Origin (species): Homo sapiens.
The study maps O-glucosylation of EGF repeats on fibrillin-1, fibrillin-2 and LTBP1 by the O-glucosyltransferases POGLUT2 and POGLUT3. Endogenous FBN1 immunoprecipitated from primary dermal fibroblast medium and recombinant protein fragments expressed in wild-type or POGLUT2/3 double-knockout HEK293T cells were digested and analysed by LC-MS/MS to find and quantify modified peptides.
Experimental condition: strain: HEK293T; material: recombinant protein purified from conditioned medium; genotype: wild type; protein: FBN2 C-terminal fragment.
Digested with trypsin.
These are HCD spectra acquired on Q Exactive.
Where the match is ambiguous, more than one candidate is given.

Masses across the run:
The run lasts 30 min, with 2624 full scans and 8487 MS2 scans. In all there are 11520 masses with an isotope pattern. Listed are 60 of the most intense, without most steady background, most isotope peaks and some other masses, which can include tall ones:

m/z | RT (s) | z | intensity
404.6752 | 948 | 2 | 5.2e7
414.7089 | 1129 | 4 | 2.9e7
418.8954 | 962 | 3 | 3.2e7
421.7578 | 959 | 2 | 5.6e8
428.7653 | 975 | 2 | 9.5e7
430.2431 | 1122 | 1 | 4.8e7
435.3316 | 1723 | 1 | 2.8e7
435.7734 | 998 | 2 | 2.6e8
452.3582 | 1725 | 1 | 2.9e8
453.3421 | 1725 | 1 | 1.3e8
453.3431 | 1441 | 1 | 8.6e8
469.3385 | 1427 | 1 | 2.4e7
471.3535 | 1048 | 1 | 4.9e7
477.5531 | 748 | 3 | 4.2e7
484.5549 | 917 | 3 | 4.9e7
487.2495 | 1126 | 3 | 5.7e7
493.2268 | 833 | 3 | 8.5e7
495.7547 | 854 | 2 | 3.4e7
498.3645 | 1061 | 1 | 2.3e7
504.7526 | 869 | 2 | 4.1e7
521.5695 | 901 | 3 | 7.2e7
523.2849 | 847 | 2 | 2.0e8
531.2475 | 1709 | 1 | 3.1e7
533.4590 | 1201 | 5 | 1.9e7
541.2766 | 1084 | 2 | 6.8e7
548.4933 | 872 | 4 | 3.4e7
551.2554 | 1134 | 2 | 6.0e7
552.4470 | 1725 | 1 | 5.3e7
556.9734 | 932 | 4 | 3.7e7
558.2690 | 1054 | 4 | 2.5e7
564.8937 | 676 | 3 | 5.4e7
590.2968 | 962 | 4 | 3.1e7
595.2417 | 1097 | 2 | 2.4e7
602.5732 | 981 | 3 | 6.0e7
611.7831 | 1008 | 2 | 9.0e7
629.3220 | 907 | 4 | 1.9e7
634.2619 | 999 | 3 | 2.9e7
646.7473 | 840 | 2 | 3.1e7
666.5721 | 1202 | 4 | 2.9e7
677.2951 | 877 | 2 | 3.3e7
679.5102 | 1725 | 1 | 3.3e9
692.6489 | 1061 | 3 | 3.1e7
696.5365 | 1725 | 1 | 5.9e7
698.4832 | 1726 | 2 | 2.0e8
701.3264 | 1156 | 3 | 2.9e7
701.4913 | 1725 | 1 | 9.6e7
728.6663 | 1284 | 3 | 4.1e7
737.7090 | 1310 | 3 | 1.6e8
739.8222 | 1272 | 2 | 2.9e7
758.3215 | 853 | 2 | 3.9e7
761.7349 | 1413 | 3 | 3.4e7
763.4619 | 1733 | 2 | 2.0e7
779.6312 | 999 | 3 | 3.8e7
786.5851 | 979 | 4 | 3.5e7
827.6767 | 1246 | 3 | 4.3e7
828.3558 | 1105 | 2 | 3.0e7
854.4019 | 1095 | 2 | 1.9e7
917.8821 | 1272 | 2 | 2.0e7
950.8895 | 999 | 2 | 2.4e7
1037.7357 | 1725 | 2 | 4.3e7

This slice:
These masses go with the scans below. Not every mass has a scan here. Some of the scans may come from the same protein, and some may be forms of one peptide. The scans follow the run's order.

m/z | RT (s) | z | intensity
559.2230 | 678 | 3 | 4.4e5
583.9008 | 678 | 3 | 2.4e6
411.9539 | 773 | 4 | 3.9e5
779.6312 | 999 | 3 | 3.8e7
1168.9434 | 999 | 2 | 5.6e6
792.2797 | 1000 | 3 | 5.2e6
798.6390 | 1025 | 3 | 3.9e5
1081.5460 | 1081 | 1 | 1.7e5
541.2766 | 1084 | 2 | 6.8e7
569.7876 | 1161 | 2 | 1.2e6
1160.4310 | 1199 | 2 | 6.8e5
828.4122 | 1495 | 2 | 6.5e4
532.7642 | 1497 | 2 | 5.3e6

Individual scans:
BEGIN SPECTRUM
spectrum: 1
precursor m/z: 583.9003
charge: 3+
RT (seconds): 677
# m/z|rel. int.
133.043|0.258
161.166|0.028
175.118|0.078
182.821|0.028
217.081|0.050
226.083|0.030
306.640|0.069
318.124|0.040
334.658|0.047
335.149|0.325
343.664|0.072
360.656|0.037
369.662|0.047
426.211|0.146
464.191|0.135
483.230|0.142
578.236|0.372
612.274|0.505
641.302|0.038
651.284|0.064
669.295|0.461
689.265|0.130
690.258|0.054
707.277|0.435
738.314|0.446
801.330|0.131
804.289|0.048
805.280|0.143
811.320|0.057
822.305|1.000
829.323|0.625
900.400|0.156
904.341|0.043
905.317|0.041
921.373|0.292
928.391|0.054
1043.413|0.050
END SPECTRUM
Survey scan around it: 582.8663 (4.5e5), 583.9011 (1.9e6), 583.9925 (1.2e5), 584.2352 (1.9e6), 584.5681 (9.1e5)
Ion assignments:
  175.118 y1 +R
  335.149 y2 +C(cam)
  464.191 y3 +E
  578.236 y4 +N
  707.277 y5 +E
  822.305 y6 +D
  921.373 y7 +V
  426.211 b3 +(cam)-RPD
  483.230 b4 +G
  612.274 b5 +E
  306.640 b5++
  669.295 b6 +G
  829.323 b7 +C(cam)
  928.391 b8 +V
  1043.413 b9 +D
  318.124 y2-NH3
  689.265 y5-H2O
  804.289 y6-H2O
  805.280 y6-NH3
  904.341 y7-NH3
  651.284 b6-H2O
  811.320 b7-H2O
  641.302 a6
  801.330 a7
  900.400 a8
  133.043 immonium C(cam)
Candidate peptides:
- (cam)-RPDGEGC(cam)VDENEC(cam)R, probability 75%
Protein: Fibrillin-2 (FBN2, P35556), if the peptide is right

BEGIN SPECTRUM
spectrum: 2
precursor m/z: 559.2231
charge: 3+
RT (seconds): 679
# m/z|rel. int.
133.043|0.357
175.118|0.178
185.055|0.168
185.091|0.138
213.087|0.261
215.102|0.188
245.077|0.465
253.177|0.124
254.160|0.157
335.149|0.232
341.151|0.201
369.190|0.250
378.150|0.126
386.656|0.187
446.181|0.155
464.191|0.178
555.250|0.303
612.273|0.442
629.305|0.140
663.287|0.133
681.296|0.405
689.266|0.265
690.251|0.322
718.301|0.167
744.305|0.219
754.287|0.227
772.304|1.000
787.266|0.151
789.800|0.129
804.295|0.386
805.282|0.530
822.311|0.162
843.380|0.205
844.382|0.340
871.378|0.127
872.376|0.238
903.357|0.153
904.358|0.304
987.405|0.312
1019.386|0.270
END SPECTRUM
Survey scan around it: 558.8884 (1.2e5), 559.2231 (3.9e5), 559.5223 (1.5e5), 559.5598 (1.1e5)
Ion assignments:
  175.118 y1 +R
  335.149 y2 +C(cam)
  464.191 y3 +E
  690.251 y5 +EN(-nh3)
  805.282 y6 +D
  904.358 y7 +V
  254.160 b2 +RP
  369.190 b3 +D
  555.250 b5 +GE
  612.273 b6 +G
  772.304 b7 +C(cam)
  386.656 b7++
  871.378 b8 +V
  446.181 y3-H2O
  787.266 y6-H2O
  754.287 b7-H2O
  744.305 a7
  843.380 a8
  185.091 int PD-CO
  213.087 int PD
  215.102 int VD
  245.077 int DE
  133.043 immonium C(cam)
Candidate peptides:
- RPDGEGC(cam)VDEN(-nh3)EC(cam)R, probability 70%
Protein: Fibrillin-2 (FBN2, P35556), if the peptide is right

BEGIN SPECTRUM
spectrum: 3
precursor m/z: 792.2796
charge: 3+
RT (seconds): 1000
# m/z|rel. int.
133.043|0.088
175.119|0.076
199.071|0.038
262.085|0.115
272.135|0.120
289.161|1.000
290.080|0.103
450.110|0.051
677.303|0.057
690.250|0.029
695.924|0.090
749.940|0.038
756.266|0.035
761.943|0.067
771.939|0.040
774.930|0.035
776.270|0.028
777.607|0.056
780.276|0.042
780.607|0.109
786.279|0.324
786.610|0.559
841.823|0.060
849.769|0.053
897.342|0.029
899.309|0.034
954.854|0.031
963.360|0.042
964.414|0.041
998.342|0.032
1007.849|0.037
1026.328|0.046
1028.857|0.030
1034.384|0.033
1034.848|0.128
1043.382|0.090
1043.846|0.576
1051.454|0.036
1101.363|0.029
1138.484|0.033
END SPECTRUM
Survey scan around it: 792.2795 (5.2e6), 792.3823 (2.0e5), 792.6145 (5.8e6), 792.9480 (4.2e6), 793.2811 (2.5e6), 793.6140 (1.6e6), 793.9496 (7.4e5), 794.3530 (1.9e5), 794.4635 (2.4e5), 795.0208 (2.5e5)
Ion assignments:
  175.119 y1 +R
  289.161 y2 +N
  677.303 y5 +C(cam)LD
  964.414 y8 +GTE
  1051.454 y9 +S
  1138.484 y10 +S
  963.360 y17++
  1043.382 y18++ +C(cam)
  695.924 y18+++
  290.080 b2 +C(cam)E
  450.110 b3 +C(cam)
  272.135 y2-NH3
  897.342 y16-H2O++
  954.854 y17-NH3++
  1034.384 y18-H2O++
  133.043 a1
  262.085 a2
  786.279 p-H2O+++
  786.610 p-NH3+++
Candidate peptides:
- C(cam)EC(cam)NEGFQSSSSGTEC(cam)LDNR + a calcium ion in place of two protons (+37.947 Da) (site open), probability 40%
Protein: Fibrillin-2 (FBN2, P35556), if the peptide is right

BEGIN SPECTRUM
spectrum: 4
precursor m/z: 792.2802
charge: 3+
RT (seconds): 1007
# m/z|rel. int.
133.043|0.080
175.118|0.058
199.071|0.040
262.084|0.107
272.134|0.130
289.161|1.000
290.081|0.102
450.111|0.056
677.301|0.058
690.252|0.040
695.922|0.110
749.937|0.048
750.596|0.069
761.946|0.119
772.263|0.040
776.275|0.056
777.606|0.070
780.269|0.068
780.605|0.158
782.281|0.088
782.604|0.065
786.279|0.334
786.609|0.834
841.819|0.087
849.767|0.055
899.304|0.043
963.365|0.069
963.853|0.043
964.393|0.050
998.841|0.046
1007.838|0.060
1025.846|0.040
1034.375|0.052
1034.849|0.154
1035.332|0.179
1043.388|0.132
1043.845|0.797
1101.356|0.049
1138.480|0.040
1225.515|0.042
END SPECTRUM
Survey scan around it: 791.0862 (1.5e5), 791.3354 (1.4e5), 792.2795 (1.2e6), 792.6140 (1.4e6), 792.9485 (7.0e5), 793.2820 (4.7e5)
Ion assignments:
  175.118 y1 +R
  289.161 y2 +N
  677.301 y5 +C(cam)LD
  1138.480 y10
  1225.515 y11 +S
  963.365 y17++
  1043.388 y18++ +C(cam)
  695.922 y18+++
  290.081 b2 +C(cam)E
  450.111 b3 +C(cam)
  272.134 y2-NH3
  1034.375 y18-H2O++
  133.043 a1
  262.084 a2
  786.279 p-H2O+++
  786.609 p-NH3+++
Candidate peptides:
- C(cam)EC(cam)NEGFQSSSSGTEC(cam)LDNR with a calcium ion in place of two protons (+37.947 Da) (unlocalised), probability 40%
Protein: Fibrillin-2 (FBN2, P35556), if the peptide is right

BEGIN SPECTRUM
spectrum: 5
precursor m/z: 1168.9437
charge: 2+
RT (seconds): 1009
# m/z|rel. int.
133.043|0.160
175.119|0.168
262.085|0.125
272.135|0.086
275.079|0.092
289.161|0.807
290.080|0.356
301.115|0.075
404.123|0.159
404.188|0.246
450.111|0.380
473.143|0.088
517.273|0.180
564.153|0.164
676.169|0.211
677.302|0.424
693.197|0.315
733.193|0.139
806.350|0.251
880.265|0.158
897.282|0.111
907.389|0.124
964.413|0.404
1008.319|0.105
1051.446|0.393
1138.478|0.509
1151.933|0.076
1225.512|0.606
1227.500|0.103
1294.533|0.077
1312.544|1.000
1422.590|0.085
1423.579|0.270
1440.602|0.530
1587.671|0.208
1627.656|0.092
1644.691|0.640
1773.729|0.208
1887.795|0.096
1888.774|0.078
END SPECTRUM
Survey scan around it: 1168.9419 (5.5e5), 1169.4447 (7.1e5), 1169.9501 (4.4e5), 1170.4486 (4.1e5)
Ion assignments:
  175.119 y1 +R
  289.161 y2 +N
  404.188 y3 +D
  517.273 y4 +L
  677.302 y5 +C(cam)
  806.350 y6 +E
  907.389 y7 +T
  964.413 y8 +G
  1051.446 y9 +S
  1138.478 y10 +S
  1225.512 y11 +S
  1312.544 y12 +S
  1440.602 y13 +Q
  1587.671 y14 +F
  1644.691 y15 +G
  1773.729 y16 +E
  290.080 b2 +C(cam)E
  450.111 b3 +C(cam)
  564.153 b4 +N
  693.197 b5 +E
  897.282 b7 +GF
  272.135 y2-NH3
  1294.533 y12-H2O
  1422.590 y13-H2O
  1423.579 y13-NH3
  1627.656 y15-NH3
  676.169 b5-NH3
  733.193 b6-NH3
  880.265 b7-NH3
  1008.319 b8-NH3
  133.043 a1
  262.085 a2
  275.079 int C(cam)N
  301.115 int NEG
  404.123 int EC(cam)N
Candidate peptides:
- C(cam)EC(cam)NEGFQSSSSGTEC(cam)LDNR, probability 99%
Protein: Fibrillin-2 (FBN2, P35556)

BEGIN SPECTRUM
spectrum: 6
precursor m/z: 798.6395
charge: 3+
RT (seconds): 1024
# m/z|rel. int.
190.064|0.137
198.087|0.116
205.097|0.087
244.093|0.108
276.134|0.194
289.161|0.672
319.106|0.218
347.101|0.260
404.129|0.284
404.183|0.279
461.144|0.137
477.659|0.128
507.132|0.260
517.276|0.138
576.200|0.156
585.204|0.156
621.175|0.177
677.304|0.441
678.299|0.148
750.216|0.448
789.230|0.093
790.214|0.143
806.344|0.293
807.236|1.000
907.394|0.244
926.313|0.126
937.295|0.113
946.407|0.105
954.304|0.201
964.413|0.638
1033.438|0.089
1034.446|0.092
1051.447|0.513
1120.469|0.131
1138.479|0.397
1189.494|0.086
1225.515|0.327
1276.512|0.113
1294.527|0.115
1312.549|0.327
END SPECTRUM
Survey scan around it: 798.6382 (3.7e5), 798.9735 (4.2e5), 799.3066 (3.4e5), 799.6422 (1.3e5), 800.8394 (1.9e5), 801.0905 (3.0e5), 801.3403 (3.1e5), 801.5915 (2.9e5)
Compared with scan 5, this peptide measures about 57.02 Da heavier. The peaks in common include that scan's y5, y6, y7, y8, y9, y10, y11 and y12. Shifted by that mass: that scan's b2 to 347.101, b3 to 507.132, b4 to 621.175, b5 to 750.216, b7 to 954.304.
Ion assignments:
  289.161 y2 +NR
  404.183 y3 +D
  517.276 y4 +L
  677.304 y5 +C(cam)
  806.344 y6 +E
  907.394 y7 +T
  964.413 y8 +G
  1051.447 y9 +S
  1138.479 y10 +S
  1225.515 y11 +S
  1312.549 y12 +S
  347.101 b2 +(cam)-C(cam)E
  507.132 b3 +C(cam)
  621.175 b4 +N
  750.216 b5 +E
  807.236 b6 +G
  954.304 b7 +F
  946.407 y8-H2O
  1033.438 y9-H2O
  1120.469 y10-H2O
  1294.527 y12-H2O
  789.230 b6-H2O
  790.214 b6-NH3
  190.064 a1
  319.106 a2
  926.313 a7
  205.097 int GF
  244.093 int NE
  276.134 int FQ
  461.144 int C(cam)NEG
  1034.446 y9-H2O 13C
Candidate peptides:
- (cam)-C(cam)EC(cam)NEGFQSSSSGTEC(cam)LDNR, probability 75%
Protein: Fibrillin-2 (FBN2, P35556), if the peptide is right

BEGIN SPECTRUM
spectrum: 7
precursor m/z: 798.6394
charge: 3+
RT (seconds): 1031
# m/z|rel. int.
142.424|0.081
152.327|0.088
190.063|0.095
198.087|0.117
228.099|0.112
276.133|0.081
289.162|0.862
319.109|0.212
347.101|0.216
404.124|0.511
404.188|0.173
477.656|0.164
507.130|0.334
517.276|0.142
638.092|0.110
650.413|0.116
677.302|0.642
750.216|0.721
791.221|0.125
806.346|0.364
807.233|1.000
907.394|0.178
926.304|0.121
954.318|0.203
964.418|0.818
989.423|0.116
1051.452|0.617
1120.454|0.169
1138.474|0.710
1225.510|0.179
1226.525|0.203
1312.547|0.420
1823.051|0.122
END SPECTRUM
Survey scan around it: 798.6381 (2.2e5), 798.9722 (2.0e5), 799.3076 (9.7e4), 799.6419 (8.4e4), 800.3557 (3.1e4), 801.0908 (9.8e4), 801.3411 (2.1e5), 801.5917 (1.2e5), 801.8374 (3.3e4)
Relative to scan 5, the neutral mass is about 57.02 Da heavier. The peaks in common include scan 5's y5, y6, y7, y8, y9, y10, y11 and y12. Moved by the same mass: that scan's b2 to 347.101, b3 to 507.130, b5 to 750.216, b7 to 954.318.
Ion assignments:
  289.162 y2 +NR
  404.188 y3 +D
  517.276 y4 +L
  677.302 y5 +C(cam)
  806.346 y6 +E
  907.394 y7 +T
  964.418 y8 +G
  1051.452 y9 +S
  1138.474 y10 +S
  1225.510 y11 +S
  1312.547 y12 +S
  347.101 b2 +(cam)-C(cam)E
  507.130 b3 +C(cam)
  750.216 b5 +NE
  807.233 b6 +G
  954.318 b7 +F
  1120.454 y10-H2O
  190.063 a1
  319.109 a2
  276.133 int FQ
  404.124 int EC(cam)N
Candidate peptides:
- (cam)-C(cam)EC(cam)NEGFQSSSSGTEC(cam)LDNR, probability 70%
Protein: Fibrillin-2 (FBN2, P35556), if the peptide is right

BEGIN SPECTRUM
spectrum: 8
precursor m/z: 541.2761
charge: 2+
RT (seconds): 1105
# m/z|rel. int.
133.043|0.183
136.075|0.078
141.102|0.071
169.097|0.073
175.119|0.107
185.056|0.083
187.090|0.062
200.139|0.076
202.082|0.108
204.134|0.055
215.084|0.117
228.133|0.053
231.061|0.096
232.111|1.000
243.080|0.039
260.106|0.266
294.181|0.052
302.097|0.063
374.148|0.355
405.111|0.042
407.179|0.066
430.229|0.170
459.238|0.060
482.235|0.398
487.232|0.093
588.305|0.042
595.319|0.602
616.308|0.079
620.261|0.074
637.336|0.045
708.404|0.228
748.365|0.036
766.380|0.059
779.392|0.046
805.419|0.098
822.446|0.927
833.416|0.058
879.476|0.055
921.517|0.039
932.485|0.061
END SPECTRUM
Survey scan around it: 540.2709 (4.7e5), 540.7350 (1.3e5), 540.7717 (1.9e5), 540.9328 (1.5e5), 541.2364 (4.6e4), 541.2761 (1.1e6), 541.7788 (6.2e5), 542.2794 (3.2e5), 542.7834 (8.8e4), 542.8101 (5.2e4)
Ion assignments:
  175.119 y1 +R
  482.235 y4 +GSY
  595.319 y5 +I
  708.404 y6 +I
  822.446 y7 +N
  921.517 y8 +V
  260.106 b2 +C(cam)V
  374.148 b3 +N
  487.232 b4 +I
  805.419 y7-NH3
  133.043 a1
  232.111 a2
  459.238 a4
  200.139 int NI-CO
  228.133 int NI
  136.075 immonium Y
Candidate peptides:
- C(cam)VNIIGSYR, probability 99%
Protein: Fibrillin-2 (FBN2, P35556) (or a close relative)

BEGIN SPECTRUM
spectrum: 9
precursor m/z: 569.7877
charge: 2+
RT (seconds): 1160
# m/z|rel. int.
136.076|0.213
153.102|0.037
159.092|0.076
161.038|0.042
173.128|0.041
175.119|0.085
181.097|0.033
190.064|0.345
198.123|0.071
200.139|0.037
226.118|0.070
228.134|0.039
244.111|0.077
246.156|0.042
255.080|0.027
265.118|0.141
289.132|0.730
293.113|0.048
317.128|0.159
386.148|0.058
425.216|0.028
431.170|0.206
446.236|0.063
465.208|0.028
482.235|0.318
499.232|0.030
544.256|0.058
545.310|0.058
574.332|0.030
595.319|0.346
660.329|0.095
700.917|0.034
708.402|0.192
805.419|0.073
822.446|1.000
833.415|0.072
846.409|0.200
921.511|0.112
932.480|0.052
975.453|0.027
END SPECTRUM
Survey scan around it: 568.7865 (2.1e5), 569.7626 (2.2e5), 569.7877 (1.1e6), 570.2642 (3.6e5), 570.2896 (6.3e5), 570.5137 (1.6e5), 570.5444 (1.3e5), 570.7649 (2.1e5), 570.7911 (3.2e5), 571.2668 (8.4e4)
Compared with scan 8, the neutral mass is about 57.02 Da heavier. Recurring here: that scan's y1, y4, y5, y6, y7 and y8. Moved by the same mass: that scan's b2 to 317.128, b3 to 431.170, b4 to 544.256.
Ion assignments:
  175.119 y1 +R
  425.216 y3 +SY
  482.235 y4 +G
  595.319 y5 +I
  708.402 y6 +I
  822.446 y7 +N
  921.511 y8 +V
  317.128 b2 +(cam)-C(cam)V
  431.170 b3 +N
  544.256 b4 +I
  465.208 y4-NH3
  805.419 y7-NH3
  190.064 a1
  289.132 a2
  200.139 int NI-CO
  228.134 int NI
  136.076 immonium Y
Candidate peptides:
- (cam)-C(cam)VNIIGSYR, probability 75%
Protein: Fibrillin-2 (FBN2, P35556) (or a close relative), if the peptide is right

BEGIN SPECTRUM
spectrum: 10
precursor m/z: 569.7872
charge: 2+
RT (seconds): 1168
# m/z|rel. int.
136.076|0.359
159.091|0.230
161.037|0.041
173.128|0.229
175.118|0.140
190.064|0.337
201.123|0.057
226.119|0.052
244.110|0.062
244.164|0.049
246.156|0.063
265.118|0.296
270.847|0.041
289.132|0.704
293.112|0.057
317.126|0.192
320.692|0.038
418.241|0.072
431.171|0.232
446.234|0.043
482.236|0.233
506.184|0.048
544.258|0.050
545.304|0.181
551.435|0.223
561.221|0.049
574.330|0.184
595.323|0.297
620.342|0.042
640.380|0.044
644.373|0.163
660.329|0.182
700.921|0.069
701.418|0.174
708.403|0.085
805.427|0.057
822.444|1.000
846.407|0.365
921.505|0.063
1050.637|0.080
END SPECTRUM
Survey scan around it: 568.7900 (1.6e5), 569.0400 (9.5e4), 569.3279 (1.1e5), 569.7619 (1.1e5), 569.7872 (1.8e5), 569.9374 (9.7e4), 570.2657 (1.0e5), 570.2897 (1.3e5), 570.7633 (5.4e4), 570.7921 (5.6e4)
Against scan 8, this peptide measures about 57.02 Da heavier. Recurring here: scan 8's y1, y4, y5, y6, y7 and y8. Moved by the same mass: scan 8's b2 to 317.126, b3 to 431.171, b4 to 544.258.
Ion assignments:
  175.118 y1 +R
  482.236 y4 +GSY
  595.323 y5 +I
  708.403 y6 +I
  822.444 y7 +N
  921.505 y8 +V
  317.126 b2 +(cam)-C(cam)V
  431.171 b3 +N
  544.258 b4 +I
  805.427 y7-NH3
  190.064 a1
  289.132 a2
  136.076 immonium Y
Candidate peptides:
- (cam)-C(cam)VNIIGSYR, probability 75%
Protein: Fibrillin-2 (FBN2, P35556) (or a close relative), if the peptide is right

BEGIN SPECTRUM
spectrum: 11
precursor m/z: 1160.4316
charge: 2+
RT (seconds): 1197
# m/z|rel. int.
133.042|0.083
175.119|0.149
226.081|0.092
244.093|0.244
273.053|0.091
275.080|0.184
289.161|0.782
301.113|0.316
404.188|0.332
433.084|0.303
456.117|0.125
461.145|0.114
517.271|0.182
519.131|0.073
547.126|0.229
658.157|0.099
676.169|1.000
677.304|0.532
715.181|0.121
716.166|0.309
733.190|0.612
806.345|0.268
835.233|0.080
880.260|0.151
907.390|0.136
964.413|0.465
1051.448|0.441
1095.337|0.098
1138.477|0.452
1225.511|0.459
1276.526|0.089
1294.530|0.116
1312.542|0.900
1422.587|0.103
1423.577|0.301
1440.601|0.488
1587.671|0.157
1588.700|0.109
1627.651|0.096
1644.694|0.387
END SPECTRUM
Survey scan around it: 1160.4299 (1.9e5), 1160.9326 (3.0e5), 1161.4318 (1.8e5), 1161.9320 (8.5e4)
Relative to scan 5, the neutral mass is about 17.02 Da lighter. The peaks in common include that scan's y8, y9, y10, y11, y12, y13, y14 and y15. Moved by the same mass: scan 5's b2 to 273.053, b3 to 433.084, b4 to 547.126, b5 to 676.169, b7 to 880.260.
Ion assignments:
  175.119 y1 +R
  289.161 y2 +N
  404.188 y3 +D
  517.271 y4 +L
  677.304 y5 +C(cam)
  806.345 y6 +E
  907.390 y7 +T
  964.413 y8 +G
  1051.448 y9 +S
  1138.477 y10 +S
  1225.511 y11 +S
  1312.542 y12 +S
  1440.601 y13 +Q
  1587.671 y14 +F
  1644.694 y15 +G
  273.053 b2 +C(pyrocam)E
  433.084 b3 +C(cam)
  547.126 b4 +N
  676.169 b5 +E
  733.190 b6 +G
  880.260 b7 +F
  1294.530 y12-H2O
  1422.587 y13-H2O
  1423.577 y13-NH3
  1627.651 y15-NH3
  658.157 b5-H2O
  715.181 b6-H2O
  716.166 b6-NH3
  519.131 a4
  226.081 int NE-H2O
  244.093 int NE
  275.080 int C(cam)N
  301.113 int NEG
  461.145 int C(cam)NEG
  133.042 immonium C(cam)
Candidate peptides:
- C(pyrocam)EC(cam)NEGFQSSSSGTEC(cam)LDNR, probability 75%
Protein: Fibrillin-2 (FBN2, P35556), if the peptide is right

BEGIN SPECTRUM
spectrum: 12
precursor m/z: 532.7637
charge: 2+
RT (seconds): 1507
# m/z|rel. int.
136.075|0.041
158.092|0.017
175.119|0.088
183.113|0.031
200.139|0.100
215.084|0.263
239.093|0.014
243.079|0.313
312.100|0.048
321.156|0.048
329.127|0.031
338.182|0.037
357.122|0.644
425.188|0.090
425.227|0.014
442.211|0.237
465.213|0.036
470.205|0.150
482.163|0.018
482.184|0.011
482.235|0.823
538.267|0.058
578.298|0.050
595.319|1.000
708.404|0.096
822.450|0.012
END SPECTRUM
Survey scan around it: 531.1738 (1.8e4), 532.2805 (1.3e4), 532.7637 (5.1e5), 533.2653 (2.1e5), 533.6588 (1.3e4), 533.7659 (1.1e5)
Compared with scan 8, this peptide measures about 17.02 Da lighter. The peaks in common include scan 8's y1, y4, y5, y6 and y7. Moved by the same mass: scan 8's b2 to 243.079, b3 to 357.122, b4 to 470.205.
Ion assignments:
  175.119 y1 +R
  338.182 y2 +Y
  482.235 y4 +GS
  595.319 y5 +I
  708.404 y6 +I
  822.450 y7 +N
  243.079 b2 +C(pyrocam)V
  357.122 b3 +N
  470.205 b4 +I
  158.092 y1-NH3
  321.156 y2-NH3
  465.213 y4-NH3
  578.298 y5-NH3
  215.084 a2
  329.127 a3
  442.211 a4
  136.075 immonium Y
Candidate peptides:
- C(pyrocam)VNIIGSYR, probability 75%
Protein: Fibrillin-2 (FBN2, P35556) (or a close relative), if the peptide is right

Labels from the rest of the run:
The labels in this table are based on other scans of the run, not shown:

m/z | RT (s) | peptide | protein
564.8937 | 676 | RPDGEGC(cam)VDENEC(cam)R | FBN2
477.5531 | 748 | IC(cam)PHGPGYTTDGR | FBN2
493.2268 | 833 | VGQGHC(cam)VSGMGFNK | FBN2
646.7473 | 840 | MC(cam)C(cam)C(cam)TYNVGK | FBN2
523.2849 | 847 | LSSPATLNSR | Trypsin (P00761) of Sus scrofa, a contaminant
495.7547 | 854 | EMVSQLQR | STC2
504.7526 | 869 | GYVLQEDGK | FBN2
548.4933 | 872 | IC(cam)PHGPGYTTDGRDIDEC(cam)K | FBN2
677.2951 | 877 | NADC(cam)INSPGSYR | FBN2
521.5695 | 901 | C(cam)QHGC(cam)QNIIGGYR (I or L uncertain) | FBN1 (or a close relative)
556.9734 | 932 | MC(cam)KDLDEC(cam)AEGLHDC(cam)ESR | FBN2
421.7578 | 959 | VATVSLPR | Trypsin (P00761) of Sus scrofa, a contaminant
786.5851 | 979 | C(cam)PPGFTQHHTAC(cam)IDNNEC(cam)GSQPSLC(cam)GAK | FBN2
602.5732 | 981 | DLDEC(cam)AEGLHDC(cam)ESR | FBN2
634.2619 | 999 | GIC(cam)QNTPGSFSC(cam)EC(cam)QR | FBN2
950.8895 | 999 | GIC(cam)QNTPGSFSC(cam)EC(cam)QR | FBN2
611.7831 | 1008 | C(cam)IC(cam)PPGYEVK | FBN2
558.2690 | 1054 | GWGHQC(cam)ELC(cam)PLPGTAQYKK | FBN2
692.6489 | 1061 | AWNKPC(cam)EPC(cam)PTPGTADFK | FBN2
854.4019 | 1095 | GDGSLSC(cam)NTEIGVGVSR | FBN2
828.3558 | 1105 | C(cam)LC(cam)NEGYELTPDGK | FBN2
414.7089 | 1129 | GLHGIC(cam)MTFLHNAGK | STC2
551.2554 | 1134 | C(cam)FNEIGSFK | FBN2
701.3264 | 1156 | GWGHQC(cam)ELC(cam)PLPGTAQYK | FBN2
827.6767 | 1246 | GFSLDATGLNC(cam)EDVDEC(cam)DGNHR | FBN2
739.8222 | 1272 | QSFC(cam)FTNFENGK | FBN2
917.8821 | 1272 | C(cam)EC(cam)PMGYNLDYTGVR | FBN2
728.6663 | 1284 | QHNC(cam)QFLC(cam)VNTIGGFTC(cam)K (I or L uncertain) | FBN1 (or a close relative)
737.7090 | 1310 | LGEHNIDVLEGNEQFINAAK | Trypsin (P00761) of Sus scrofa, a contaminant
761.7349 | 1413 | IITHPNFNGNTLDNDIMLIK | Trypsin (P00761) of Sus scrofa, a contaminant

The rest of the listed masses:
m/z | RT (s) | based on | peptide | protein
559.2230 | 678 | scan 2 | RPDGEGC(cam)VDEN(-nh3)EC(cam)R (uncertain) | FBN2, if the peptide is right
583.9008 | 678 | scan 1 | (cam)-RPDGEGC(cam)VDENEC(cam)R (uncertain) | FBN2, if the peptide is right
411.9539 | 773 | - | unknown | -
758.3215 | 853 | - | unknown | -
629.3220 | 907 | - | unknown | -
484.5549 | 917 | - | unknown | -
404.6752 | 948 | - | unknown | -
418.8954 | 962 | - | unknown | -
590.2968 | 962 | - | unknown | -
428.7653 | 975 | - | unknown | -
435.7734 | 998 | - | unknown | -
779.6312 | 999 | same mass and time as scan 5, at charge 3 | C(cam)EC(cam)NEGFQSSSSGTEC(cam)LDNR | FBN2
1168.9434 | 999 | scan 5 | C(cam)EC(cam)NEGFQSSSSGTEC(cam)LDNR | FBN2
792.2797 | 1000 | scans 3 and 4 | C(cam)EC(cam)NEGFQSSSSGTEC(cam)LDNR and a calcium ion in place of two protons (+37.947 Da), position not fixed by the fragments (only a guess) | FBN2, if the peptide is right
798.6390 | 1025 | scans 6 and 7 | (cam)-C(cam)EC(cam)NEGFQSSSSGTEC(cam)LDNR (uncertain) | FBN2, if the peptide is right
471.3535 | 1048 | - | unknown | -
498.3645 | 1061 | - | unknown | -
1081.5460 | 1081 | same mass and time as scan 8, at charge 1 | C(cam)VNIIGSYR | FBN2 (or a close relative)
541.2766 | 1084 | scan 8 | C(cam)VNIIGSYR | FBN2 (or a close relative)
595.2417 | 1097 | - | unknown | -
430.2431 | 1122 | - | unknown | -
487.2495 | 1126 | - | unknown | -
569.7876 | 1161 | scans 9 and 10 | (cam)-C(cam)VNIIGSYR (uncertain) | FBN2 (or a close relative), if the peptide is right
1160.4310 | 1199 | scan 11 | C(pyrocam)EC(cam)NEGFQSSSSGTEC(cam)LDNR (uncertain) | FBN2, if the peptide is right
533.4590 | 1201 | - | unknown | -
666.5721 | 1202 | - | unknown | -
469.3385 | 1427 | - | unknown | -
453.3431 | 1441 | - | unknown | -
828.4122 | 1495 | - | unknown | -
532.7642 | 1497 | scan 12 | C(pyrocam)VNIIGSYR (uncertain) | FBN2 (or a close relative), if the peptide is right
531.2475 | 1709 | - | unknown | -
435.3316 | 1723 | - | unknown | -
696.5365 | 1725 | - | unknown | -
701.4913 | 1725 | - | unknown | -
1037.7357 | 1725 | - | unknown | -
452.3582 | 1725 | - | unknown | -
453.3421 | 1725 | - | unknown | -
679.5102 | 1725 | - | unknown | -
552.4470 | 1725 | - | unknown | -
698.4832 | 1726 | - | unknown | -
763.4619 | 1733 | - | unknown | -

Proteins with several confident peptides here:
- Scans 5 and 8: 2 peptides of Fibrillin-2 (FBN2, P35556). These scans cover residues 2354-2382 of its 2912 residues. 1 of the peptides could also come from a close relative. Scans 1, 2, 3, 4, 6, 7, 9, 10, 11 and 12 may belong here too.